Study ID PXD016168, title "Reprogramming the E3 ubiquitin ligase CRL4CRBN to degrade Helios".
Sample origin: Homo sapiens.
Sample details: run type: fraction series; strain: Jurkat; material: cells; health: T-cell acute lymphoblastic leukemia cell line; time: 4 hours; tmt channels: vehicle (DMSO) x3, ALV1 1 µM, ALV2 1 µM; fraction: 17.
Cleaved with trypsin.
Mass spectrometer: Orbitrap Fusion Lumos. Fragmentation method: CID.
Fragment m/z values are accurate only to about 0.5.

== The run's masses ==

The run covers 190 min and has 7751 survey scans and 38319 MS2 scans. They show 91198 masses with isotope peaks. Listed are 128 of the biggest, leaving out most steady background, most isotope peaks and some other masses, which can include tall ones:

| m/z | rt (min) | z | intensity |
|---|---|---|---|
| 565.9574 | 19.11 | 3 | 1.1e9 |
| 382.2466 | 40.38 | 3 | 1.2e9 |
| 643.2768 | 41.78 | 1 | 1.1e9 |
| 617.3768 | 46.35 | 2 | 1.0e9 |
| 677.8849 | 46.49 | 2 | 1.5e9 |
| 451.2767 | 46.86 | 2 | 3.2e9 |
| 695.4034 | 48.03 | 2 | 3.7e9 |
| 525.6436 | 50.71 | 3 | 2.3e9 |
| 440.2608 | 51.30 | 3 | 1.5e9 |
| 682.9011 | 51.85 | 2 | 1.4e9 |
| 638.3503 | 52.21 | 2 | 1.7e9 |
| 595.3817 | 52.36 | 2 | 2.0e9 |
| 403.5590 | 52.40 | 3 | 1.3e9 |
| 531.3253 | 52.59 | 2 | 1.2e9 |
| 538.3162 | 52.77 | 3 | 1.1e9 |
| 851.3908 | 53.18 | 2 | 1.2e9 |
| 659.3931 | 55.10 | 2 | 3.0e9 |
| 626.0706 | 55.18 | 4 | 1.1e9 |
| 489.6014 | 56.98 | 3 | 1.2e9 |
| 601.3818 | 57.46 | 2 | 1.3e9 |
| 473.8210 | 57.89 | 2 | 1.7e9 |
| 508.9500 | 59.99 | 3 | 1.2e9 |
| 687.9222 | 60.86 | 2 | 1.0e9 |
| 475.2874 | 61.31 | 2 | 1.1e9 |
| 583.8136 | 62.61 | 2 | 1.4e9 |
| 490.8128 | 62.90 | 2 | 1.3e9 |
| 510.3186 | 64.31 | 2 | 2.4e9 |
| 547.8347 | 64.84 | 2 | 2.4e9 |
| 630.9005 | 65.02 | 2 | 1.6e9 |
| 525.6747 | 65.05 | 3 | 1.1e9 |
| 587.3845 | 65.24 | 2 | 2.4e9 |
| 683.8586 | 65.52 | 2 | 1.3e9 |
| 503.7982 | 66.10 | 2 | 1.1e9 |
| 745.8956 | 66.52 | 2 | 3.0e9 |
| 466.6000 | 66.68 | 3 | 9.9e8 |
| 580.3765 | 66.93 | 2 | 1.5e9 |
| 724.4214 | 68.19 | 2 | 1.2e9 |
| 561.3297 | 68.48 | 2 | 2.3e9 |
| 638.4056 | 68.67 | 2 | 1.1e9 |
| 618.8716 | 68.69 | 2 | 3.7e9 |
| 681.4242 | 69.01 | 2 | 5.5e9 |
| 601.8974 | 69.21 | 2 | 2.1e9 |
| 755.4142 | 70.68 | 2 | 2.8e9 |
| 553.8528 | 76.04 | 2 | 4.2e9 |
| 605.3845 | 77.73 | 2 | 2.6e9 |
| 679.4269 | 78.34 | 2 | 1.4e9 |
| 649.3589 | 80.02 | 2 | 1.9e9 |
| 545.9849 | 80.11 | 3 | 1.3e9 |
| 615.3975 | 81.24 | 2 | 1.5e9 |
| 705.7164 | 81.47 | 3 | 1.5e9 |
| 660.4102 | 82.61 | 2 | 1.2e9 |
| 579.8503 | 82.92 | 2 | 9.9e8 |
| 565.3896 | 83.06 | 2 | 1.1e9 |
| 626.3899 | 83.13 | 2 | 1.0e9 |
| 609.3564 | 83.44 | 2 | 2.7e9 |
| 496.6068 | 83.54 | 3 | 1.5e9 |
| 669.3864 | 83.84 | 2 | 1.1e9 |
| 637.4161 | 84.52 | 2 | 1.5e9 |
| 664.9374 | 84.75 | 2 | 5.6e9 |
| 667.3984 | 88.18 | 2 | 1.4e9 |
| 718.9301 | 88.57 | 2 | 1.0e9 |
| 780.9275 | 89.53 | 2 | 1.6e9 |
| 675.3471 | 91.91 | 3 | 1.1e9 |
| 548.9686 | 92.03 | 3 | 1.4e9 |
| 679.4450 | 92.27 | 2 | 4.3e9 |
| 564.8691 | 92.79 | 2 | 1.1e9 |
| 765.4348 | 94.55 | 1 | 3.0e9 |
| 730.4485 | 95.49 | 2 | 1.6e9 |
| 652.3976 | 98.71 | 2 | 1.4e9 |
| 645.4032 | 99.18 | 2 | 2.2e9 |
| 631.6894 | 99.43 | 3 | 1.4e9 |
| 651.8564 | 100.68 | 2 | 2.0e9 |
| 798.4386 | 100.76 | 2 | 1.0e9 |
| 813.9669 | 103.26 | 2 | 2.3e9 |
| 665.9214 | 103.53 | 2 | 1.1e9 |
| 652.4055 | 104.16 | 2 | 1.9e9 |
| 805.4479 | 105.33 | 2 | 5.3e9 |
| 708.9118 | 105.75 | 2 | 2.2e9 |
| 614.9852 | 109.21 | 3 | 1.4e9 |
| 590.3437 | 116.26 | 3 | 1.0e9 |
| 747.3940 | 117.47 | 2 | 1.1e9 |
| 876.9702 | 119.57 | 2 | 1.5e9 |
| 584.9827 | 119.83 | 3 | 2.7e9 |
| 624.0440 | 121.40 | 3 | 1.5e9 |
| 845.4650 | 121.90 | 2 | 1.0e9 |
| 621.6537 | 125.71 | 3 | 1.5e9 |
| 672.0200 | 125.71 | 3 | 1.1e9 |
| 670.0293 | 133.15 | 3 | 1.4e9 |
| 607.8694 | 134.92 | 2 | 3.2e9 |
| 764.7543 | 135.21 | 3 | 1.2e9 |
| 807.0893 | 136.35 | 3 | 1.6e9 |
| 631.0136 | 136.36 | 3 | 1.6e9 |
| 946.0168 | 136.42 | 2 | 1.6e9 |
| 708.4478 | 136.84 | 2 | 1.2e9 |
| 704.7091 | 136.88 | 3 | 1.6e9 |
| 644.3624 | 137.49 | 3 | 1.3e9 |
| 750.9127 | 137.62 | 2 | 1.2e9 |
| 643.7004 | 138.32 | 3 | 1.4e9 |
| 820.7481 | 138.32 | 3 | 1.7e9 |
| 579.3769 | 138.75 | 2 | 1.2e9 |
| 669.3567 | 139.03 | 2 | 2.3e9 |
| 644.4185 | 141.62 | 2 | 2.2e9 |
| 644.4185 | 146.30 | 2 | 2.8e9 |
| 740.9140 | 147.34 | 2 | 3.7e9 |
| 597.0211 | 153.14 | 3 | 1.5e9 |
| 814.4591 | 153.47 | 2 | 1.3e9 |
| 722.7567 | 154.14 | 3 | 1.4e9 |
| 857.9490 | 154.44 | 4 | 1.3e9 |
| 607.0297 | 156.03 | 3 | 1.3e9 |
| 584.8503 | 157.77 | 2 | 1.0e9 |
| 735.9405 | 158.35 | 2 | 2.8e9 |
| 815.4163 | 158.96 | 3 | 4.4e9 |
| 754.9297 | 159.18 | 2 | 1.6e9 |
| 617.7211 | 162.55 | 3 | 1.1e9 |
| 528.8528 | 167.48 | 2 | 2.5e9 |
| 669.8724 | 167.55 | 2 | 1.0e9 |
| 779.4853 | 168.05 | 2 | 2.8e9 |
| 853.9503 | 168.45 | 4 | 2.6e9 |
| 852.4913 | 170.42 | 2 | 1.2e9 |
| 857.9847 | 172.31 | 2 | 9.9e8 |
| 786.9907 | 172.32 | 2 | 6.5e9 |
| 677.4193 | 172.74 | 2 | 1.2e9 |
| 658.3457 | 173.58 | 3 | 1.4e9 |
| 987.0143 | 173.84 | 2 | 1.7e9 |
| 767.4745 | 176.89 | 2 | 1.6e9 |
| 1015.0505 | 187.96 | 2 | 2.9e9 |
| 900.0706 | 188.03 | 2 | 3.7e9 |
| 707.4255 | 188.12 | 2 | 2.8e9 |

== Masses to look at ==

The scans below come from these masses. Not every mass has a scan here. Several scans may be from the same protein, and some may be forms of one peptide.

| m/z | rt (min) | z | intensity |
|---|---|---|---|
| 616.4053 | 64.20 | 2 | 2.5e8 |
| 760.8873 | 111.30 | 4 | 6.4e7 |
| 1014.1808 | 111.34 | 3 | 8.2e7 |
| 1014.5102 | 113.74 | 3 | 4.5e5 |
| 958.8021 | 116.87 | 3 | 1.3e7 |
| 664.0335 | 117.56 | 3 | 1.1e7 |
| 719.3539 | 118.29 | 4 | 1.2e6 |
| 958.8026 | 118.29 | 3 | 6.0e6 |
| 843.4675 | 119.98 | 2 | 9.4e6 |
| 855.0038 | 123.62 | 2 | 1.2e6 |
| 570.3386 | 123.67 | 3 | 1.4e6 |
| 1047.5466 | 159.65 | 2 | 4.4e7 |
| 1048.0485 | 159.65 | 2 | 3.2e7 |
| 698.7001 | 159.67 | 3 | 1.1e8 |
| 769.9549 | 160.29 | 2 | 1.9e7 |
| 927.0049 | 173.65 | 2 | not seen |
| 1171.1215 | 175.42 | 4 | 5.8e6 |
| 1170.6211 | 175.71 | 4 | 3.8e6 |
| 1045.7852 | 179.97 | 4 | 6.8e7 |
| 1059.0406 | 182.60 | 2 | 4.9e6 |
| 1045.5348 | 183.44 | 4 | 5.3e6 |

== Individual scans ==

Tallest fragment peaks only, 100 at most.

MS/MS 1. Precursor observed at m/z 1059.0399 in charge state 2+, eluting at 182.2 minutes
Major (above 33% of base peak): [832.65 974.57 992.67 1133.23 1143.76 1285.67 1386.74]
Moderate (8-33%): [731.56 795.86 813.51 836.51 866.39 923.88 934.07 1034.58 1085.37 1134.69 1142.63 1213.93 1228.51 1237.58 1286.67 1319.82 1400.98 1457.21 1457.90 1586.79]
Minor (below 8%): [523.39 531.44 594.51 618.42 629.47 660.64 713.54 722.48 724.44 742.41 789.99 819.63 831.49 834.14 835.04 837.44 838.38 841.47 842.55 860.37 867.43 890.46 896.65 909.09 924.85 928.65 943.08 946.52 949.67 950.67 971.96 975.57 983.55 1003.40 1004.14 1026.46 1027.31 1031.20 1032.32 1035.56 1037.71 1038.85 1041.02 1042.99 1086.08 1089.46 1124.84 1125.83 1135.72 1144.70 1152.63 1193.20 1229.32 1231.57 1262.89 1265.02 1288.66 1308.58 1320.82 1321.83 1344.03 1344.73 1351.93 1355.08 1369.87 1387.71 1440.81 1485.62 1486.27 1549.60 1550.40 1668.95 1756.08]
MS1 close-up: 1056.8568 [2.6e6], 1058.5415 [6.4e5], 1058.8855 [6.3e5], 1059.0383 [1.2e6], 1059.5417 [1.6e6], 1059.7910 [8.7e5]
Putative peptide: (tmt)-TSLSLTPDVPEADLSEVD
Confidence: very high
Alternatives: none
From: SWI/SNF-related matrix-associated actin-dependent regulator of chromatin subfamily A-like protein 1 (SMARCAL1, Q9NZC9)
Marked peaks: 974.57 [y9]; 1285.67 [y12 +PDV]; 1386.74 [y13 +T]; 1586.79 [y15 +SL]; 531.44 [b3 +(tmt)-TSL]; 618.42 [b4 +S]; 731.56 [b5 +L]; 832.65 [b6 +T]; 1143.76 [b9 +PDV]; 1369.87 [b11 +PE]; 1440.81 [b12 +A]; 1668.95 [b14 +DL]; 1756.08 [b15 +S]; 713.54 [b5-H2O]; 1351.93 [b11-H2O]; 975.57 [y9 M+1]; 1144.70 [b9 M+1]; 1286.67 [y12 M+1]; 1387.71 [y13 M+1]

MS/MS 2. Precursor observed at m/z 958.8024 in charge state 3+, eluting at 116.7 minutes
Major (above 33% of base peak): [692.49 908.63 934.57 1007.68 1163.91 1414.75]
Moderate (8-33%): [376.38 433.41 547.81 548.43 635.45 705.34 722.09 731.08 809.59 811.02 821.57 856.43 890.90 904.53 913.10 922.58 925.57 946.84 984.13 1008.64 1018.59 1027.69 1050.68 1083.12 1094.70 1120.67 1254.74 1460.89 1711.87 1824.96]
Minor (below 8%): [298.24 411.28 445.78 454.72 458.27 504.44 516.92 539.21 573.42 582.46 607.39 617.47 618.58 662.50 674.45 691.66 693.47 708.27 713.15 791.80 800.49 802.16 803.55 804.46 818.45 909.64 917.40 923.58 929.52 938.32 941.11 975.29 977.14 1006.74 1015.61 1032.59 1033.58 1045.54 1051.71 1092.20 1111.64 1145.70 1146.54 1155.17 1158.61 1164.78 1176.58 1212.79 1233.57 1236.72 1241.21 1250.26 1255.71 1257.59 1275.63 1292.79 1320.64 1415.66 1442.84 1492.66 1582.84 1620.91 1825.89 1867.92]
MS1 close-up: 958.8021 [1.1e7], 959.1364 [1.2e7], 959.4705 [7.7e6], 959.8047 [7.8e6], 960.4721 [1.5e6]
Putative peptide: (tmt)-EFTTTVVSC(cam)C(cam)PAELQTEGSN(deam)GK(tmt)
Confidence: very high
Alternatives: none
From: Alanyl-tRNA editing protein Aarsd1 (AARSD1, Q9BTE6)
Marked peaks: 376.38 [y1 +K(tmt)]; 433.41 [y2 +G]; 548.43 [y3 +N(deam)]; 635.45 [y4 +S]; 692.49 [y5 +G]; 821.57 [y6 +E]; 411.28 [y6^2+]; 922.58 [y7 +T]; 1050.68 [y8 +Q]; 582.46 [y9^2+ +L]; 1292.79 [y10 +E]; 1460.89 [y12 +PA]; 731.08 [y12^2+]; 1620.91 [y13 +C(cam)]; 811.02 [y13^2+]; 890.90 [y14^2+ +C(cam)]; 1867.92 [y15 +S]; 934.57 [y15^2+]; 984.13 [y16^2+ +V]; 607.39 [b3 +(tmt)-EFT]; 809.59 [b5 +TT]; 908.63 [b6 +V]; 1007.68 [b7 +V]; 1094.70 [b8 +S]; 547.81 [b8^2+]; 1254.74 [b9 +C(cam)]; 1414.75 [b10 +C(cam)]; 1582.84 [b12 +PA]; 1711.87 [b13 +E]; 856.43 [b13^2+]; 1824.96 [b14 +L]; 913.10 [b14^2+]; 977.14 [b15^2+ +Q]; 1027.69 [b16^2+ +T]; 1092.20 [b17^2+ +E]; 1120.67 [b18^2+ +G]; 617.47 [y4-H2O]; 674.45 [y5-H2O]; 803.55 [y6-H2O]; 804.46 [y6-NH3]; 1032.59 [y8-H2O]; 1145.70 [y9-H2O]; 1442.84 [y12-H2O]; 722.09 [y12-H2O^2+]; 925.57 [y15-H2O^2+]; 1236.72 [b9-H2O]; 1018.59 [b16-H2O^2+]; 1083.12 [b17-H2O^2+]; 1111.64 [b18-H2O^2+]; 1155.17 [b19-H2O^2+]; 1212.79 [b20-H2O^2+]; 1241.21 [b21-H2O^2+]; 1163.91 [y9 or b19^2+]; 693.47 [y5 M+1]; 909.64 [b6 M+1]; 923.58 [y7 M+1]; 1008.64 [b7 M+1]; 1051.71 [y8 M+1]; 1146.54 [y9-H2O M+1]; 1255.71 [b9 M+1]; 1415.66 [b10 M+1]; 1825.89 [b14 M+1]

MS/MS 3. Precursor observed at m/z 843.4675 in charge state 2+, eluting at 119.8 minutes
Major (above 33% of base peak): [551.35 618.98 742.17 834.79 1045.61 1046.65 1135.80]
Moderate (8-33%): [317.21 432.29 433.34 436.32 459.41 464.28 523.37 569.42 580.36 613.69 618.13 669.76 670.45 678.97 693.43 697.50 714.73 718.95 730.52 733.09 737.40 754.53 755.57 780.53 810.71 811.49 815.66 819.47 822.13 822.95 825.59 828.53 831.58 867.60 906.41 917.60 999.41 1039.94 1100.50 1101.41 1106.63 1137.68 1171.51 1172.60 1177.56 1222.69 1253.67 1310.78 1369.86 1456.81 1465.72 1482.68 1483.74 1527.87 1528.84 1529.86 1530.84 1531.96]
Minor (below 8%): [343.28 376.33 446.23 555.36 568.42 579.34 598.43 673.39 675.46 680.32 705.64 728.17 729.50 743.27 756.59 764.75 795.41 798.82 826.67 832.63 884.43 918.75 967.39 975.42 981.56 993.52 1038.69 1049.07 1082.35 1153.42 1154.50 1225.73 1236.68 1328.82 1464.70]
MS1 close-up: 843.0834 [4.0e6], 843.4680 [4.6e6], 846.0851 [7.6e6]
Putative peptide: (tmt)-SFSPGNSSLFGK(tmt)
Confidence: very high
Alternatives: none
From: Nuclear pore complex protein Nup50 (NUP50, Q9UKX7)
Marked peaks: 376.33 [y1 +K(tmt)]; 433.34 [y2 +G]; 580.36 [y3 +F]; 693.43 [y4 +L]; 780.53 [y5 +S]; 867.60 [y6 +S]; 981.56 [y7 +N]; 1038.69 [y8 +G]; 1135.80 [y9 +P]; 568.42 [y9^2+]; 1222.69 [y10 +S]; 1369.86 [y11 +F]; 317.21 [b1 +(tmt)-S]; 464.28 [b2 +F]; 551.35 [b3 +S]; 819.47 [b6 +PGN]; 906.41 [b7 +S]; 993.52 [b8 +S]; 1106.63 [b9 +L]; 1253.67 [b10 +F]; 1310.78 [b11 +G]; 675.46 [y4-H2O]; 446.23 [b2-H2O]; 975.42 [b8-H2O]; 1236.68 [b10-NH3]; 436.32 [a2]; 523.37 [a3]; 1225.73 [a10]; 834.79 [precursor-H2O^2+]

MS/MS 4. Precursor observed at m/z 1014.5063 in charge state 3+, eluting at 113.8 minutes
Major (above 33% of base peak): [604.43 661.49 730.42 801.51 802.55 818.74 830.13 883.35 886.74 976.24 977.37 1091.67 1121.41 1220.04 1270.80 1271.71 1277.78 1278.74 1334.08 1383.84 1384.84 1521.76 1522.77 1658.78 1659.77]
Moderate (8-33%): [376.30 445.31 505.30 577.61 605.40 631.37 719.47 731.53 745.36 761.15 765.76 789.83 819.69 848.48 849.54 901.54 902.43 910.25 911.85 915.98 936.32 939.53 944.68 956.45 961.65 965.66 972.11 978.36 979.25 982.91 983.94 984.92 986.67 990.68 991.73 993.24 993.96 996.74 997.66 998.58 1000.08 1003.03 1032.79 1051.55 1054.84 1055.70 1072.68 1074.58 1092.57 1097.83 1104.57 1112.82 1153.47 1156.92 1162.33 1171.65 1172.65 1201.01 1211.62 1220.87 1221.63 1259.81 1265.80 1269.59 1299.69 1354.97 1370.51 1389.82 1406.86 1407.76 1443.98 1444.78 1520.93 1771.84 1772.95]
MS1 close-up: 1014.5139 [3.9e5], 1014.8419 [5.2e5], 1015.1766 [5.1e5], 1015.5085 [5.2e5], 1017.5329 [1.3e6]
Putative peptide: (tmt)-SQWVAPSSVVLHDEGQ(deam)NEEDVEK(tmt)
Confidence: low
Alternatives: (tmt)-SQWVAPSSVVLHDEGQN(deam)EEDVEK(tmt) [low]
The site of the modification is ambiguous.
From: Exosome complex exonuclease RRP44 (DIS3, Q9Y2L1)
Marked peaks for the leading candidate: 376.30 [y1 +K(tmt)]; 505.30 [y2 +E]; 604.43 [y3 +V]; 719.47 [y4 +D]; 848.48 [y5 +E]; 1091.67 [y7 +NE]; 1277.78 [y9 +GQ(deam)]; 1406.86 [y10 +E]; 1521.76 [y11 +D]; 1658.78 [y12 +H]; 830.13 [y12^2+]; 1771.84 [y13 +L]; 886.74 [y13^2+]; 936.32 [y14^2+ +V]; 1121.41 [y18^2+]; 1156.92 [y19^2+ +A]; 445.31 [b2 +(tmt)-SQ]; 631.37 [b3 +W]; 730.42 [b4 +V]; 801.51 [b5 +A]; 1171.65 [b9]; 1270.80 [b10 +V]; 1383.84 [b11 +L]; 1520.93 [b12 +H]; 761.15 [b12^2+]; 818.74 [b13^2+ +D]; 883.35 [b14^2+ +E]; 911.85 [b15^2+ +G]; 976.24 [b16^2+ +Q(deam)]; 1097.83 [b18^2+ +NE]; 1162.33 [b19^2+ +E]; 1220.04 [b20^2+ +D]; 1334.08 [b22^2+ +VE]; 1074.58 [y7-NH3]; 1072.68 [y17^2+ or b8]; 605.40 [y3 M+1]; 731.53 [b4 M+1]; 802.55 [b5 M+1]; 1092.57 [y7 M+1]; 1172.65 [b9 M+1]; 1271.71 [b10 M+1]; 1278.74 [y9 M+1]; 1384.84 [b11 M+1]; 1407.76 [y10 M+1]; 1522.77 [y11 M+1]; 1659.77 [y12 M+1]; 1772.95 [y13 M+1]

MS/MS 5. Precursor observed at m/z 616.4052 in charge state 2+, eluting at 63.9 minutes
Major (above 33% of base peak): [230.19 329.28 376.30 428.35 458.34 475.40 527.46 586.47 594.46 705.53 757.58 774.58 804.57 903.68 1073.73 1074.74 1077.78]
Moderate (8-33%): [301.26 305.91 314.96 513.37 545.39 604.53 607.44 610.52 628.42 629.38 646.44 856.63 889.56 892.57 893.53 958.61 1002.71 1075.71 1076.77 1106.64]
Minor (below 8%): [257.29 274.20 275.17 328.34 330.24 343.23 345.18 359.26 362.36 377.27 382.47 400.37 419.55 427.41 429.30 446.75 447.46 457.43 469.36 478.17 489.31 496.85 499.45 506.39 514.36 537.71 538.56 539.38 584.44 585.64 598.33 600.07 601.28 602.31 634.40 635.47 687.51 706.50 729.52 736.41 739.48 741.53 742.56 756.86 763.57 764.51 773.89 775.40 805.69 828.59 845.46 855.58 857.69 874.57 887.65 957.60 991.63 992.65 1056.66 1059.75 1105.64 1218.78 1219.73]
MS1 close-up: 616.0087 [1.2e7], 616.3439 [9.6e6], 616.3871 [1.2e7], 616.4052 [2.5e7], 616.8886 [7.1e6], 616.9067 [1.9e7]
Putative peptide: (tmt)-VVVTEVK(tmt)
Confidence: very high
Alternatives: none
From: Nuclear pore complex protein Nup50 (NUP50, Q9UKX7)
Marked peaks: 376.30 [y1 +K(tmt)]; 475.40 [y2 +V]; 604.53 [y3 +E]; 705.53 [y4 +T]; 804.57 [y5 +V]; 903.68 [y6 +V]; 329.28 [b1 +(tmt)-V]; 428.35 [b2 +V]; 527.46 [b3 +V]; 628.42 [b4 +T]; 757.58 [b5 +E]; 856.63 [b6 +V]; 359.26 [y1-NH3]; 457.43 [y2-H2O]; 586.47 [y3-H2O]; 687.51 [y4-H2O]; 610.52 [b4-H2O]; 739.48 [b5-H2O]; 301.26 [a1]; 400.37 [a2]; 499.45 [a3]; 729.52 [a5]; 828.59 [a6]; 607.44 [precursor-H2O^2+]; 377.27 [y1 M+1]; 429.30 [b2 M+1]; 629.38 [b4 M+1]; 706.50 [y4 M+1]; 805.69 [y5 M+1]; 857.69 [b6 M+1]

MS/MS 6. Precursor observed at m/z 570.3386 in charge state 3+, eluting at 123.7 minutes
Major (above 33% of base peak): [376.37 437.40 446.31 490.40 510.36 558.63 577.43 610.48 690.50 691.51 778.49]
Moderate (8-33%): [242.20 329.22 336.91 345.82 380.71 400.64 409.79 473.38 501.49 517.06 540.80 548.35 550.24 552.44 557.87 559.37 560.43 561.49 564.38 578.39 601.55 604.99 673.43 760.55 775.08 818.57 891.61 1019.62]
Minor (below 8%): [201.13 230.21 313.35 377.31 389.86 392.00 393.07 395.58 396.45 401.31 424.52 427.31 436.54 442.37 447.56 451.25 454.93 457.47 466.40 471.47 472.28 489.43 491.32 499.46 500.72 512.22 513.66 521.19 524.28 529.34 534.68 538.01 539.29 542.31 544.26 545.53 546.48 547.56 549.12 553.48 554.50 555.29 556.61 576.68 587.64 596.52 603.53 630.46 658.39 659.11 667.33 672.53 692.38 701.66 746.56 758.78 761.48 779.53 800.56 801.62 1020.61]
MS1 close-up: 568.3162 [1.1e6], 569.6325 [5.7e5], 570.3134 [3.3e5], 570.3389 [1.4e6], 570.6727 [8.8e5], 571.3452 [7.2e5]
Putative peptide: (tmt)-YNALSLQLSNK(tmt)
Confidence: very high
Alternatives: none
From: Centlein (CNTLN, Q9NXG0)
Marked peaks: 376.37 [y1 +K(tmt)]; 490.40 [y2 +N]; 577.43 [y3 +S]; 690.50 [y4 +L]; 345.82 [y4^2+]; 818.57 [y5 +Q]; 409.79 [y5^2+]; 466.40 [y6^2+ +L]; 778.49 [b5]; 891.61 [b6 +L]; 446.31 [b6^2+]; 1019.62 [b7 +Q]; 610.48 [b9^2+ +LS]; 473.38 [y2-NH3]; 559.37 [y3-H2O]; 672.53 [y4-H2O]; 437.40 [b6-H2O^2+]; 601.55 [b9-H2O^2+]; 501.49 [b7-H2O^2+ or y7-NH3^2+]; 560.43 [y3-NH3 or b3-H2O]; 673.43 [b4-H2O or y4-NH3]; 564.38 [precursor-H2O^3+]; 377.31 [y1 M+1]; 491.32 [y2 M+1]; 779.53 [b5 M+1]; 1020.61 [b7 M+1]

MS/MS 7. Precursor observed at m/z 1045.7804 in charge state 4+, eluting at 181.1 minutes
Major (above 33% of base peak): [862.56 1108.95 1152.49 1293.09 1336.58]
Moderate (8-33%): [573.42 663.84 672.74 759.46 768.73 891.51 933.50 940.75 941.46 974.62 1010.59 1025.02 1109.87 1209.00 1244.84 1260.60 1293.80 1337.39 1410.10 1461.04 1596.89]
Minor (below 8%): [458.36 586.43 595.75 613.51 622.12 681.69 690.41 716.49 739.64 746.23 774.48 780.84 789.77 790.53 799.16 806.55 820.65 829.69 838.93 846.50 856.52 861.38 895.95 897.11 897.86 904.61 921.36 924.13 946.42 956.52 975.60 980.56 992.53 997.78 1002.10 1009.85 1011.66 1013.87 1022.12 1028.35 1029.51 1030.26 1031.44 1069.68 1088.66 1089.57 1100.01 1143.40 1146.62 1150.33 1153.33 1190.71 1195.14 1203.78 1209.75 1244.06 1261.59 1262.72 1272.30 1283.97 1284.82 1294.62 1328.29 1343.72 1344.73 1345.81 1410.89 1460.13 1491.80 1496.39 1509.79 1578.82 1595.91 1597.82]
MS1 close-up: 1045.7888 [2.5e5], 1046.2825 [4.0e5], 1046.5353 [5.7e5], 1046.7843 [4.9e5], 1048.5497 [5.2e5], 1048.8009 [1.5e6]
Putative peptide: (tmt)-EVDWSQN(deam)TATFSPAISPTHPGEGLVLRPLC(cam)TADLNR
Confidence: low
Alternatives: (tmt)-EVDWSQNTATFSPAISPTHPGEGLVLRPLC(cam)TADLN(deam)R [very low]; (tmt)-EVDWSQ(deam)NTATFSPAISPTHPGEGLVLRPLC(cam)TADLNR [very low]
The site of the modification is ambiguous.
From: Glucosamine 6-phosphate N-acetyltransferase (GNPNAT1, Q96EK6)
Marked peaks for the leading candidate: 941.46 [y17^2+]; 1108.95 [y20^2+ +PTH]; 1152.49 [y21^2+ +S]; 768.73 [y21^3+]; 1209.00 [y22^2+ +I]; 1293.09 [y24^2+ +PA]; 862.56 [y24^3+]; 1336.58 [y25^2+ +S]; 891.51 [y25^3+]; 1410.10 [y26^2+ +F]; 458.36 [b2 +(tmt)-EV]; 573.42 [b3 +D]; 759.46 [b4 +W]; 846.50 [b5 +S]; 974.62 [b6 +Q]; 1089.57 [b7 +N(deam)]; 1190.71 [b8 +T]; 1509.79 [b11 +ATF]; 1596.89 [b12 +S]; 1260.60 [b33^3+]; 1344.73 [b10-H2O]; 1491.80 [b11-H2O]; 1578.82 [b12-H2O]; 975.60 [b6 M+1]; 1597.82 [b12 M+1]

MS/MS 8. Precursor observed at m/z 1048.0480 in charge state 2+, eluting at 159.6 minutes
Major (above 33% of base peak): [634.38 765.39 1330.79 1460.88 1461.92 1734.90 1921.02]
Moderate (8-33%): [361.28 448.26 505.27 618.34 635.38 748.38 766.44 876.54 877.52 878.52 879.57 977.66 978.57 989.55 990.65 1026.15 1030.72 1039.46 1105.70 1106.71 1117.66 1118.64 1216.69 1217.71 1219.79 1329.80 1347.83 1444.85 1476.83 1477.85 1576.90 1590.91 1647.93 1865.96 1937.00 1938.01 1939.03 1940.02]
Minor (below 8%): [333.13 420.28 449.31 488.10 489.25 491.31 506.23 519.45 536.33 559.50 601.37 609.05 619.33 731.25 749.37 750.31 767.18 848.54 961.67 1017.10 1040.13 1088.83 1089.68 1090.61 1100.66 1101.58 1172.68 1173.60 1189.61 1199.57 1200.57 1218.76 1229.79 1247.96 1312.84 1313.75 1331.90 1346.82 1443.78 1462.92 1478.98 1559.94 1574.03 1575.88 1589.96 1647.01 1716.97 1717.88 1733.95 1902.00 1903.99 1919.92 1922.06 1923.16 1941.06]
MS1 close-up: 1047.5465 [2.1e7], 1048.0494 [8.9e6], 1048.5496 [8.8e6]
Putative peptide: (tmt)-MSADNQLQVIFITNDR picked at isotope +1
Confidence: moderate
Alternatives: (tmt)-MSADN(deam)QLQVIFITNDR [very low]; (tmt)-MSADNQLQ(deam)VIFITNDR [very low]
Either deamidation, or the instrument picked a heavier isotope.
From: Exosome complex exonuclease RRP44 (DIS3, Q9Y2L1)
Marked peaks for the leading candidate: 505.27 [y4]; 618.34 [y5 +I]; 765.39 [y6 +F]; 878.52 [y7 +I]; 977.66 [y8 +V]; 1105.70 [y9 +Q]; 1346.82 [y11 +QL]; 1460.88 [y12 +N]; 1575.88 [y13 +D]; 1647.01 [y14 +A]; 1733.95 [y15 +S]; 361.28 [b1 +(tmt)-M]; 448.26 [b2 +S]; 519.45 [b3 +A]; 634.38 [b4 +D]; 748.38 [b5 +N]; 876.54 [b6 +Q]; 989.55 [b7 +L]; 1117.66 [b8 +Q]; 1216.69 [b9 +V]; 1329.80 [b10 +I]; 1476.83 [b11 +F]; 1589.96 [b12 +I]; 1919.92 [b15 +TND]; 601.37 [y5-NH3]; 1443.78 [y12-NH3]; 1716.97 [y15-NH3]; 1100.66 [b8-NH3]; 1199.57 [b9-NH3]; 1312.84 [b10-NH3]; 1902.00 [b15-H2O]; 420.28 [a2]; 491.31 [a3]; 848.54 [a6]; 961.67 [a7]; 449.31 [b2 M+1]; 506.23 [y4 M+1]; 619.33 [y5 M+1]; 635.38 [b4 M+1]; 749.37 [b5 M+1]; 766.44 [y6 M+1]; 877.52 [b6 M+1]; 990.65 [b7 M+1]; 1200.57 [b9-NH3 M+1]; 1717.88 [y15-NH3 M+1]

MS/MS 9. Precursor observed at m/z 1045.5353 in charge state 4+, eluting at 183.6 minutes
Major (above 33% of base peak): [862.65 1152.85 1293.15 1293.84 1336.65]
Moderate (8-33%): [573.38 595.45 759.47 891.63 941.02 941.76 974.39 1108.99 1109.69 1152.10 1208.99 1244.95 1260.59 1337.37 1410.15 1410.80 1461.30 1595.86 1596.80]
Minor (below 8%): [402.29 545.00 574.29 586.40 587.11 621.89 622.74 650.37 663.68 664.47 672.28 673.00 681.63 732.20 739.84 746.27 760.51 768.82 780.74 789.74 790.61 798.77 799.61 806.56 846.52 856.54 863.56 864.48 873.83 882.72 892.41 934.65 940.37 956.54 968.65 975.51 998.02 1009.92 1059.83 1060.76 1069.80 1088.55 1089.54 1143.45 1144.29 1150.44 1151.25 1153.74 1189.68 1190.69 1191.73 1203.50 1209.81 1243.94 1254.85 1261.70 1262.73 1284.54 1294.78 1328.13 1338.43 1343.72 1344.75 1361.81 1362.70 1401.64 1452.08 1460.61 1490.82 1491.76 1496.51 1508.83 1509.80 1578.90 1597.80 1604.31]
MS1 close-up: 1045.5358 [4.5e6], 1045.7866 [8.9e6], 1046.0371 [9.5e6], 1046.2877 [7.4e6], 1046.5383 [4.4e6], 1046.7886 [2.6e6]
Putative peptide: (tmt)-EVDWSQNTATFSPAISPTHPGEGLVLRPLC(cam)TADLNR
Confidence: very high
Alternatives: none
From: Glucosamine 6-phosphate N-acetyltransferase (GNPNAT1, Q96EK6)
Marked peaks: 402.29 [y3 +LNR]; 941.02 [y17^2+]; 1108.99 [y20^2+ +PTH]; 1152.10 [y21^2+ +S]; 1208.99 [y22^2+ +I]; 1293.15 [y24^2+ +PA]; 1336.65 [y25^2+ +S]; 891.63 [y25^3+]; 1410.15 [y26^2+ +F]; 573.38 [b3 +(tmt)-EVD]; 759.47 [b4 +W]; 846.52 [b5 +S]; 1088.55 [b7 +QN]; 1189.68 [b8 +T]; 595.45 [b8^2+]; 1260.59 [b9 +A]; 1361.81 [b10 +T]; 1508.83 [b11 +F]; 1595.86 [b12 +S]; 1410.80 [y12-NH3]; 956.54 [b6-H2O]; 1343.72 [b10-H2O]; 574.29 [b3 M+1]; 760.51 [b4 M+1]; 1089.54 [b7 M+1]; 1190.69 [b8 M+1]; 1261.70 [b9 M+1]; 1362.70 [b10 M+1]; 1509.80 [b11 M+1]; 1596.80 [b12 M+1]

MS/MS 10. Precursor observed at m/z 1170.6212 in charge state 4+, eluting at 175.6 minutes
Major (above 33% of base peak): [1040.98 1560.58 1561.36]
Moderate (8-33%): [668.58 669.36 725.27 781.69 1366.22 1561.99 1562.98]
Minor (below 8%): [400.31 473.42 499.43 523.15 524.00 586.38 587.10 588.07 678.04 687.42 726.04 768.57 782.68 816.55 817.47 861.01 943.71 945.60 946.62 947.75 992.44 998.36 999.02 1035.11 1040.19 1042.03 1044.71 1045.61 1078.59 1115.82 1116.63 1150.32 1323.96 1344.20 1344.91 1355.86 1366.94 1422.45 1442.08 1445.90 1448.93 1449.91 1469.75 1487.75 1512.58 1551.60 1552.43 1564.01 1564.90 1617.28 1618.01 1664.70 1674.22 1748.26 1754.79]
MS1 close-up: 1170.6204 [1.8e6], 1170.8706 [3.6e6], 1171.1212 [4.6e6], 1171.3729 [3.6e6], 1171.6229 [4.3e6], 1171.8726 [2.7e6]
Putative peptide: (tmt)-VAVSTEEVQYLIPPESQVEK(tmt)PVAEDEPAAGDK(tmt)PAAAEQ
Confidence: high
Alternatives: none
From: Coiled-coil domain-containing protein 32 (CCDC32, Q9BV29)
Marked peaks: 945.60 [b7]; 1044.71 [b8 +V]; 668.58 [b10^2+ +QY]; 725.27 [b11^2+ +L]; 1561.99 [b12 +I]; 781.69 [b12^2+]; 1562.98 [b12 M+1]

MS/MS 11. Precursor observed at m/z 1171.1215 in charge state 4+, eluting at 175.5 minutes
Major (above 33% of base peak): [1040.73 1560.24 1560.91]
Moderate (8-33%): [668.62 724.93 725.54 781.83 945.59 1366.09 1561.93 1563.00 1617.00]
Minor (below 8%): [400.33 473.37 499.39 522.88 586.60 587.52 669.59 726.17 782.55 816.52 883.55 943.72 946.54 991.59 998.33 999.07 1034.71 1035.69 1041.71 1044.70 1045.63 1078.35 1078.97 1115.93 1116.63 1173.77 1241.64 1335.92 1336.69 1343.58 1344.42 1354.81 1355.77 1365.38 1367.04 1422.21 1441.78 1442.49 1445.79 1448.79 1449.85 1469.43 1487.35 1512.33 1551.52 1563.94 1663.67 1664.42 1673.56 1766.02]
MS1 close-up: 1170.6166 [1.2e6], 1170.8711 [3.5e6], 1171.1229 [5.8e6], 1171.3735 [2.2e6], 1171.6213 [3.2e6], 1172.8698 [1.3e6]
Putative peptide: (tmt)-VAVSTEEVQYLIPPESQVEK(tmt)PVAEDEPAAGDK(tmt)PAAAEQ picked at isotope +2
Confidence: moderate
Alternatives: (tmt)-VAVSTEEVQYLIPPESQVEK(tmt)PVAEDEPAAGDK(tmt)PAAAEQ(deam) picked at isotope +1 [very low]; (tmt)-VAVSTEEVQYLIPPESQ(deam)VEK(tmt)PVAEDEPAAGDK(tmt)PAAAEQ picked at isotope +1 [very low]
Either deamidation, or the instrument picked a heavier isotope.
From: Coiled-coil domain-containing protein 32 (CCDC32, Q9BV29)
Marked peaks for the leading candidate: 998.33 [y18^2+]; 1560.24 [y26^2+]; 499.39 [b3 +(tmt)-VAV]; 586.60 [b4 +S]; 816.52 [b6 +TE]; 945.59 [b7 +E]; 1044.70 [b8 +V]; 522.88 [b8^2+]; 668.62 [b10^2+ +QY]; 1448.79 [b11 +L]; 724.93 [b11^2+]; 781.83 [b12^2+ +I]; 1343.58 [b20^2+]; 587.52 [b4 M+1]; 946.54 [b7 M+1]; 1045.63 [b8 M+1]; 1449.85 [b11 M+1]

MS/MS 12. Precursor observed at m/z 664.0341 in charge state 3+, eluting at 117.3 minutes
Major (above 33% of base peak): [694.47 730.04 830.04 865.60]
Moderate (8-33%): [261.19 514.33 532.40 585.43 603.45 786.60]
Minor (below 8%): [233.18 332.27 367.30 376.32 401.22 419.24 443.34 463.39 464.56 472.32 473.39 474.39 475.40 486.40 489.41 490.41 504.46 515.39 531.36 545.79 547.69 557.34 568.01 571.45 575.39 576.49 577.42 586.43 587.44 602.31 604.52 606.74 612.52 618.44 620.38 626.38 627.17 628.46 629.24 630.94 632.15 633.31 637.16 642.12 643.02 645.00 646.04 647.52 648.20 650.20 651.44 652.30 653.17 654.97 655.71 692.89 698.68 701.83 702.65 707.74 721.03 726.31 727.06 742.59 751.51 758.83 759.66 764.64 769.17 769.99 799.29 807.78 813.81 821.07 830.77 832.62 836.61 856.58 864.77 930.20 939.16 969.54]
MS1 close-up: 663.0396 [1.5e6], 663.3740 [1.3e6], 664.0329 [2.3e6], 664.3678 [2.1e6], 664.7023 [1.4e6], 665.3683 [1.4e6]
Putative peptide: IFASIAPSIYGHEDIK(tmt)
Confidence: very high
Alternatives: none
From: DNA replication licensing factor MCM2 (MCM2, P49736)
Marked peaks: 376.32 [y1 +K(tmt)]; 545.79 [y7^2+]; 646.04 [y9^2+ +SI]; 694.47 [y10^2+ +P]; 730.04 [y11^2+ +A]; 786.60 [y12^2+ +I]; 830.04 [y13^2+ +S]; 865.60 [y14^2+ +A]; 939.16 [y15^2+ +F]; 261.19 [b2 +IF]; 332.27 [b3 +A]; 419.24 [b4 +S]; 532.40 [b5 +I]; 603.45 [b6 +A]; 514.33 [b5-H2O]; 585.43 [b6-H2O]; 233.18 [a2]; 515.39 [b5-H2O M+1]; 586.43 [b6-H2O M+1]

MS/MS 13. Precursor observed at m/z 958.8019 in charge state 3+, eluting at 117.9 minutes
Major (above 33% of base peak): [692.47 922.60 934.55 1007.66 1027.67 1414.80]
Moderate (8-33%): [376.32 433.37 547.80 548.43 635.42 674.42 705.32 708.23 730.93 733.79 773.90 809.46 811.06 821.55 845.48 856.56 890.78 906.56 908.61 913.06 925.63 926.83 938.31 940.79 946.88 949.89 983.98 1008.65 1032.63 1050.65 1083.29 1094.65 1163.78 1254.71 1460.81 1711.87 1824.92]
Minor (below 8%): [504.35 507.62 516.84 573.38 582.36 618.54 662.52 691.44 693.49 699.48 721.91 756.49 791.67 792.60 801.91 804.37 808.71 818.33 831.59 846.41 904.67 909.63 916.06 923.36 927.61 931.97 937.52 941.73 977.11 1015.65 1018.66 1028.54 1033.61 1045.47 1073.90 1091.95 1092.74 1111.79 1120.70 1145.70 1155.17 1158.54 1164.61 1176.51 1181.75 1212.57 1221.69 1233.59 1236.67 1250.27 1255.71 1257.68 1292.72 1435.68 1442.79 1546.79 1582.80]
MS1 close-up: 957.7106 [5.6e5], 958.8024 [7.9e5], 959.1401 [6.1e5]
Same precursor as scan 2. Recurring here: that scan's y8, y9^2+, y10, y12, y12^2+, y13^2+, y15^2+ and y16^2+.
Putative peptide: (tmt)-EFTTTVVSC(cam)C(cam)PAELQTEGSN(deam)GK(tmt)
Confidence: very high
Alternatives: none
From: Alanyl-tRNA editing protein Aarsd1 (AARSD1, Q9BTE6)
Marked peaks: 376.32 [y1 +K(tmt)]; 433.37 [y2 +G]; 548.43 [y3 +N(deam)]; 635.42 [y4 +S]; 692.47 [y5 +G]; 821.55 [y6 +E]; 922.60 [y7 +T]; 1050.65 [y8 +Q]; 1163.78 [y9 +L]; 582.36 [y9^2+]; 1292.72 [y10 +E]; 1460.81 [y12 +PA]; 730.93 [y12^2+]; 811.06 [y13^2+ +C(cam)]; 934.55 [y15^2+ +SC(cam)]; 983.98 [y16^2+ +V]; 809.46 [b5]; 908.61 [b6 +V]; 1007.66 [b7 +V]; 1094.65 [b8 +S]; 1254.71 [b9 +C(cam)]; 1414.80 [b10 +C(cam)]; 756.49 [b11^2+ +P]; 1582.80 [b12 +A]; 1711.87 [b13 +E]; 856.56 [b13^2+]; 1824.92 [b14 +L]; 913.06 [b14^2+]; 977.11 [b15^2+ +Q]; 1027.67 [b16^2+ +T]; 1120.70 [b18^2+ +EG]; 1221.69 [b20^2+ +SN(deam)]; 674.42 [y5-H2O]; 1032.63 [y8-H2O]; 1145.70 [y9-H2O]; 1442.79 [y12-H2O]; 925.63 [y15-H2O^2+]; 1236.67 [b9-H2O]; 1018.66 [b16-H2O^2+]; 1083.29 [b17-H2O^2+]; 1155.17 [b19-H2O^2+]; 693.49 [y5 M+1]; 909.63 [b6 M+1]; 1008.65 [b7 M+1]; 1164.61 [y9 M+1]; 1255.71 [b9 M+1]

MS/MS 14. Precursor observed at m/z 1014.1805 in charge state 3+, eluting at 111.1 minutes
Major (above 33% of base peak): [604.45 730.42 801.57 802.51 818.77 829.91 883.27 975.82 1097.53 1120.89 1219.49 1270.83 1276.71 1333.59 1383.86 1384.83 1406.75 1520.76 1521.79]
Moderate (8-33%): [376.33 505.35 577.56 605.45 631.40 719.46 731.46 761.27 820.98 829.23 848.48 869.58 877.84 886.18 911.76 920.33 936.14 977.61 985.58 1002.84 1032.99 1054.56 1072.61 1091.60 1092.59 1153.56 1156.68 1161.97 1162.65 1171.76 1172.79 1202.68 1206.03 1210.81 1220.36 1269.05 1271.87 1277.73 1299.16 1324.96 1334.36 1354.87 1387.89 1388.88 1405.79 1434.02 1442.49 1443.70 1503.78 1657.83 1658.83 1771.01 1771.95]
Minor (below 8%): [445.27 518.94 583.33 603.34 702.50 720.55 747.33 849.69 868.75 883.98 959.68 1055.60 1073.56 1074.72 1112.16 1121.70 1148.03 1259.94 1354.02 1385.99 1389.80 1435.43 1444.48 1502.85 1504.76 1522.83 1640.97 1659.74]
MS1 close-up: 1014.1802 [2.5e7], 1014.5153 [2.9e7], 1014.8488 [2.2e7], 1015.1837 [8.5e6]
Putative peptide: (tmt)-SQWVAPSSVVLHDEGQNEEDVEK(tmt)
Confidence: very high
Alternatives: none
From: Exosome complex exonuclease RRP44 (DIS3, Q9Y2L1)
Marked peaks: 376.33 [y1 +K(tmt)]; 505.35 [y2 +E]; 604.45 [y3 +V]; 719.46 [y4 +D]; 848.48 [y5 +E]; 977.61 [y6 +E]; 1091.60 [y7 +N]; 1276.71 [y9 +GQ]; 1405.79 [y10 +E]; 1520.76 [y11 +D]; 1657.83 [y12 +H]; 1771.01 [y13 +L]; 886.18 [y13^2+]; 1120.89 [y18^2+]; 1206.03 [y20^2+ +VA]; 445.27 [b2 +(tmt)-SQ]; 631.40 [b3 +W]; 730.42 [b4 +V]; 801.57 [b5 +A]; 985.58 [b7 +PS]; 1072.61 [b8 +S]; 1171.76 [b9 +V]; 1270.83 [b10 +V]; 1383.86 [b11 +L]; 818.77 [b13^2+ +HD]; 883.27 [b14^2+ +E]; 911.76 [b15^2+ +G]; 975.82 [b16^2+ +Q]; 1032.99 [b17^2+ +N]; 1097.53 [b18^2+ +E]; 1161.97 [b19^2+ +E]; 1269.05 [b21^2+ +DV]; 1333.59 [b22^2+ +E]; 959.68 [y6-H2O]; 1202.68 [y8-NH3]; 1503.78 [y11-NH3]; 1054.56 [b8-H2O]; 1502.85 [b12-H2O]; 603.34 [a3]; 761.27 [b12^2+ or y11^2+]; 1219.49 [b20^2+ or y8]; 605.45 [y3 M+1]; 720.55 [y4 M+1]; 731.46 [b4 M+1]; 802.51 [b5 M+1]; 1092.59 [y7 M+1]; 1172.79 [b9 M+1]; 1271.87 [b10 M+1]; 1277.73 [y9 M+1]; 1384.83 [b11 M+1]; 1504.76 [y11-NH3 M+1]; 1521.79 [y11 M+1]; 1658.83 [y12 M+1]; 1771.95 [y13 M+1]

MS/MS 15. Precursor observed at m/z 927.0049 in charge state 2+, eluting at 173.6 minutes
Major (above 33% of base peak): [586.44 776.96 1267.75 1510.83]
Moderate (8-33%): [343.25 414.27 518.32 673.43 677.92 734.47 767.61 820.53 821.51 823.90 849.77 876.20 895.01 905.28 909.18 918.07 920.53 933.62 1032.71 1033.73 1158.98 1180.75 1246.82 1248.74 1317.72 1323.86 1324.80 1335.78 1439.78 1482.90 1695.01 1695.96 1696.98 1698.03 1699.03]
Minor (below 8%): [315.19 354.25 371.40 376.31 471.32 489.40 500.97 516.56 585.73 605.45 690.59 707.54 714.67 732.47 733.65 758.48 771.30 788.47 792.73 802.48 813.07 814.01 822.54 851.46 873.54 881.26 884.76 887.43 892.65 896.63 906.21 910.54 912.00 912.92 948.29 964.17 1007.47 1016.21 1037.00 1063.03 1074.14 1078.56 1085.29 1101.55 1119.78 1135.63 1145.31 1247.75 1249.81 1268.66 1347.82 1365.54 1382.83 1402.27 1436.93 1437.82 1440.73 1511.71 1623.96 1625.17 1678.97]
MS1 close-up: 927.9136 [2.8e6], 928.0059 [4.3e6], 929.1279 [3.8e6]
Putative peptide: (tmt)-LAGDSFIVSSEFPVR
Confidence: very high
Alternatives: none
From: TATA box-binding protein-associated factor RNA polymerase I subunit D (TAF1D, Q9H5J8)
Marked peaks: 371.40 [y3 +PVR]; 518.32 [y4 +F]; 734.47 [y6 +SE]; 821.51 [y7 +S]; 920.53 [y8 +V]; 1180.75 [y10 +FI]; 1267.75 [y11 +S]; 1382.83 [y12 +D]; 1439.78 [y13 +G]; 1510.83 [y14 +A]; 343.25 [b1 +(tmt)-L]; 414.27 [b2 +A]; 471.32 [b3 +G]; 586.44 [b4 +D]; 673.43 [b5 +S]; 820.53 [b6 +F]; 933.62 [b7 +I]; 1032.71 [b8 +V]; 1119.78 [b9 +S]; 1335.78 [b11 +SE]; 1482.90 [b12 +F]; 1678.97 [b14 +PV]; 354.25 [y3-NH3]; 802.48 [b6-H2O]; 1317.72 [b11-H2O]; 918.07 [precursor-H2O^2+]; 822.54 [y7 M+1]; 1268.66 [y11 M+1]; 1440.73 [y13 M+1]; 1511.71 [y14 M+1]

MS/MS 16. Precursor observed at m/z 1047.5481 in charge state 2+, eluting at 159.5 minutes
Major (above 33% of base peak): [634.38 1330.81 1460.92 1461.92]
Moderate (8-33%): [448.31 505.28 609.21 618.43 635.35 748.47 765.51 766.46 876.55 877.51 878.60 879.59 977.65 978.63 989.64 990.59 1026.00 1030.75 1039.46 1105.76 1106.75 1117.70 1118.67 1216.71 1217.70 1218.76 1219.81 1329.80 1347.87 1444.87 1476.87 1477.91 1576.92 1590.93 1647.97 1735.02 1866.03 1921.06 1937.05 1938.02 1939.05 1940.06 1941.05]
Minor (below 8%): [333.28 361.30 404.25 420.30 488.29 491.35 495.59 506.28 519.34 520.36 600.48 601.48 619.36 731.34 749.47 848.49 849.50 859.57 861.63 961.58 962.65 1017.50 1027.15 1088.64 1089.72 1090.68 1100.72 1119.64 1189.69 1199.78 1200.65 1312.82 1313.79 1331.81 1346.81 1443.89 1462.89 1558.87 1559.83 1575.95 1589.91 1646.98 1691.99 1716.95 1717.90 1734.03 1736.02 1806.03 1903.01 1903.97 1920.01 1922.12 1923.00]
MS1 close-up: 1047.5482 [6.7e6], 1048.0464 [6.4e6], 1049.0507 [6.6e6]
Putative peptide: (tmt)-MSADNQLQVIFITNDR
Confidence: very high
Alternatives: none
From: Exosome complex exonuclease RRP44 (DIS3, Q9Y2L1)
Marked peaks: 404.25 [y3 +NDR]; 505.28 [y4 +T]; 618.43 [y5 +I]; 765.51 [y6 +F]; 878.60 [y7 +I]; 977.65 [y8 +V]; 1105.76 [y9 +Q]; 1218.76 [y10 +L]; 1346.81 [y11 +Q]; 1460.92 [y12 +N]; 1575.95 [y13 +D]; 1646.98 [y14 +A]; 1734.03 [y15 +S]; 361.30 [b1 +(tmt)-M]; 448.31 [b2 +S]; 519.34 [b3 +A]; 634.38 [b4 +D]; 748.47 [b5 +N]; 876.55 [b6 +Q]; 989.64 [b7 +L]; 1117.70 [b8 +Q]; 1216.71 [b9 +V]; 1329.80 [b10 +I]; 1476.87 [b11 +F]; 1589.91 [b12 +I]; 1920.01 [b15 +TND]; 488.29 [y4-NH3]; 600.48 [y5-H2O]; 861.63 [y7-NH3]; 1088.64 [y9-NH3]; 1443.89 [y12-NH3]; 1558.87 [y13-NH3]; 1716.95 [y15-NH3]; 731.34 [b5-NH3]; 859.57 [b6-NH3]; 1100.72 [b8-NH3]; 1199.78 [b9-NH3]; 1312.82 [b10-NH3]; 1903.01 [b15-NH3]; 333.28 [a1]; 420.30 [a2]; 491.35 [a3]; 848.49 [a6]; 961.58 [a7]; 1089.72 [a8]; 1039.46 [precursor-NH3^2+]; 506.28 [y4 M+1]; 520.36 [b3 M+1]; 619.36 [y5 M+1]; 635.35 [b4 M+1]; 749.47 [b5 M+1]; 877.51 [b6 M+1]; 879.59 [y7 M+1]; 1313.79 [b10-NH3 M+1]; 1559.83 [y13-NH3 M+1]; 1717.90 [y15-NH3 M+1]

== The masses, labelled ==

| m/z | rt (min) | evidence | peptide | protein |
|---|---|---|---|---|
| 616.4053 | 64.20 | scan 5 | (tmt)-VVVTEVK(tmt) | NUP50 |
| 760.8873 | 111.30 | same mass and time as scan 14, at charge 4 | (tmt)-SQWVAPSSVVLHDEGQNEEDVEK(tmt) | DIS3 |
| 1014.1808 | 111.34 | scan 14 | (tmt)-SQWVAPSSVVLHDEGQNEEDVEK(tmt) | DIS3 |
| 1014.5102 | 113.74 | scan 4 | (tmt)-SQWVAPSSVVLHDEGQ(deam)NEEDVEK(tmt) (site uncertain) | DIS3 |
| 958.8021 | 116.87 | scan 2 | (tmt)-EFTTTVVSC(cam)C(cam)PAELQTEGSN(deam)GK(tmt) | AARSD1 |
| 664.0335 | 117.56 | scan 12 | IFASIAPSIYGHEDIK(tmt) | MCM2 |
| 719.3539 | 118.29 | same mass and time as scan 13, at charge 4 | (tmt)-EFTTTVVSC(cam)C(cam)PAELQTEGSN(deam)GK(tmt) | AARSD1 |
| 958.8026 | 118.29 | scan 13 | (tmt)-EFTTTVVSC(cam)C(cam)PAELQTEGSN(deam)GK(tmt) | AARSD1 |
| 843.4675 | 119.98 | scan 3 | (tmt)-SFSPGNSSLFGK(tmt) | NUP50 |
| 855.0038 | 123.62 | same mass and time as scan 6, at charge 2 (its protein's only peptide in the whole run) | (tmt)-YNALSLQLSNK(tmt) | CNTLN (rests on one peptide) |
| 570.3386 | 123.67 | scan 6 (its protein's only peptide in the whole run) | (tmt)-YNALSLQLSNK(tmt) | CNTLN (rests on one peptide) |
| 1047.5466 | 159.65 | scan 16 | (tmt)-MSADNQLQVIFITNDR | DIS3 |
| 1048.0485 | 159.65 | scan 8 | (tmt)-MSADNQLQVIFITNDR picked at isotope +1 (uncertain) | DIS3 |
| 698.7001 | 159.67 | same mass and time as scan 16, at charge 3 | (tmt)-MSADNQLQVIFITNDR | DIS3 |
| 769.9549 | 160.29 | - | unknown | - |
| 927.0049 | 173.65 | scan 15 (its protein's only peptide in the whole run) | (tmt)-LAGDSFIVSSEFPVR | TAF1D (rests on one peptide) |
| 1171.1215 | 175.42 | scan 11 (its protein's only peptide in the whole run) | (tmt)-VAVSTEEVQYLIPPESQVEK(tmt)PVAEDEPAAGDK(tmt)PAAAEQ picked at isotope +2 (uncertain) | CCDC32 (rests on one peptide) |
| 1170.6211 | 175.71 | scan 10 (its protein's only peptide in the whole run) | (tmt)-VAVSTEEVQYLIPPESQVEK(tmt)PVAEDEPAAGDK(tmt)PAAAEQ | CCDC32 (rests on one peptide) |
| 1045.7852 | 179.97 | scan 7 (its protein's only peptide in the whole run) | (tmt)-EVDWSQN(deam)TATFSPAISPTHPGEGLVLRPLC(cam)TADLNR (site uncertain) | GNPNAT1 (rests on one peptide) |
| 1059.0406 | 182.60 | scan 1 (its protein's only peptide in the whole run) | (tmt)-TSLSLTPDVPEADLSEVD | SMARCAL1 (rests on one peptide) |
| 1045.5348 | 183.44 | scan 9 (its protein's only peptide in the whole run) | (tmt)-EVDWSQNTATFSPAISPTHPGEGLVLRPLC(cam)TADLNR | GNPNAT1 (rests on one peptide) |

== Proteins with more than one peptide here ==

- Scans 3 and 5: 2 peptides of Nuclear pore complex protein Nup50 (NUP50, Q9UKX7). These scans cover residues 294-305 and 347-353 of its 468 residues.
- Scans 4, 8, 14 and 16: 2 peptides of Exosome complex exonuclease RRP44 (DIS3, Q9Y2L1). These scans cover residues 163-178 and 300-322 of its 958 residues.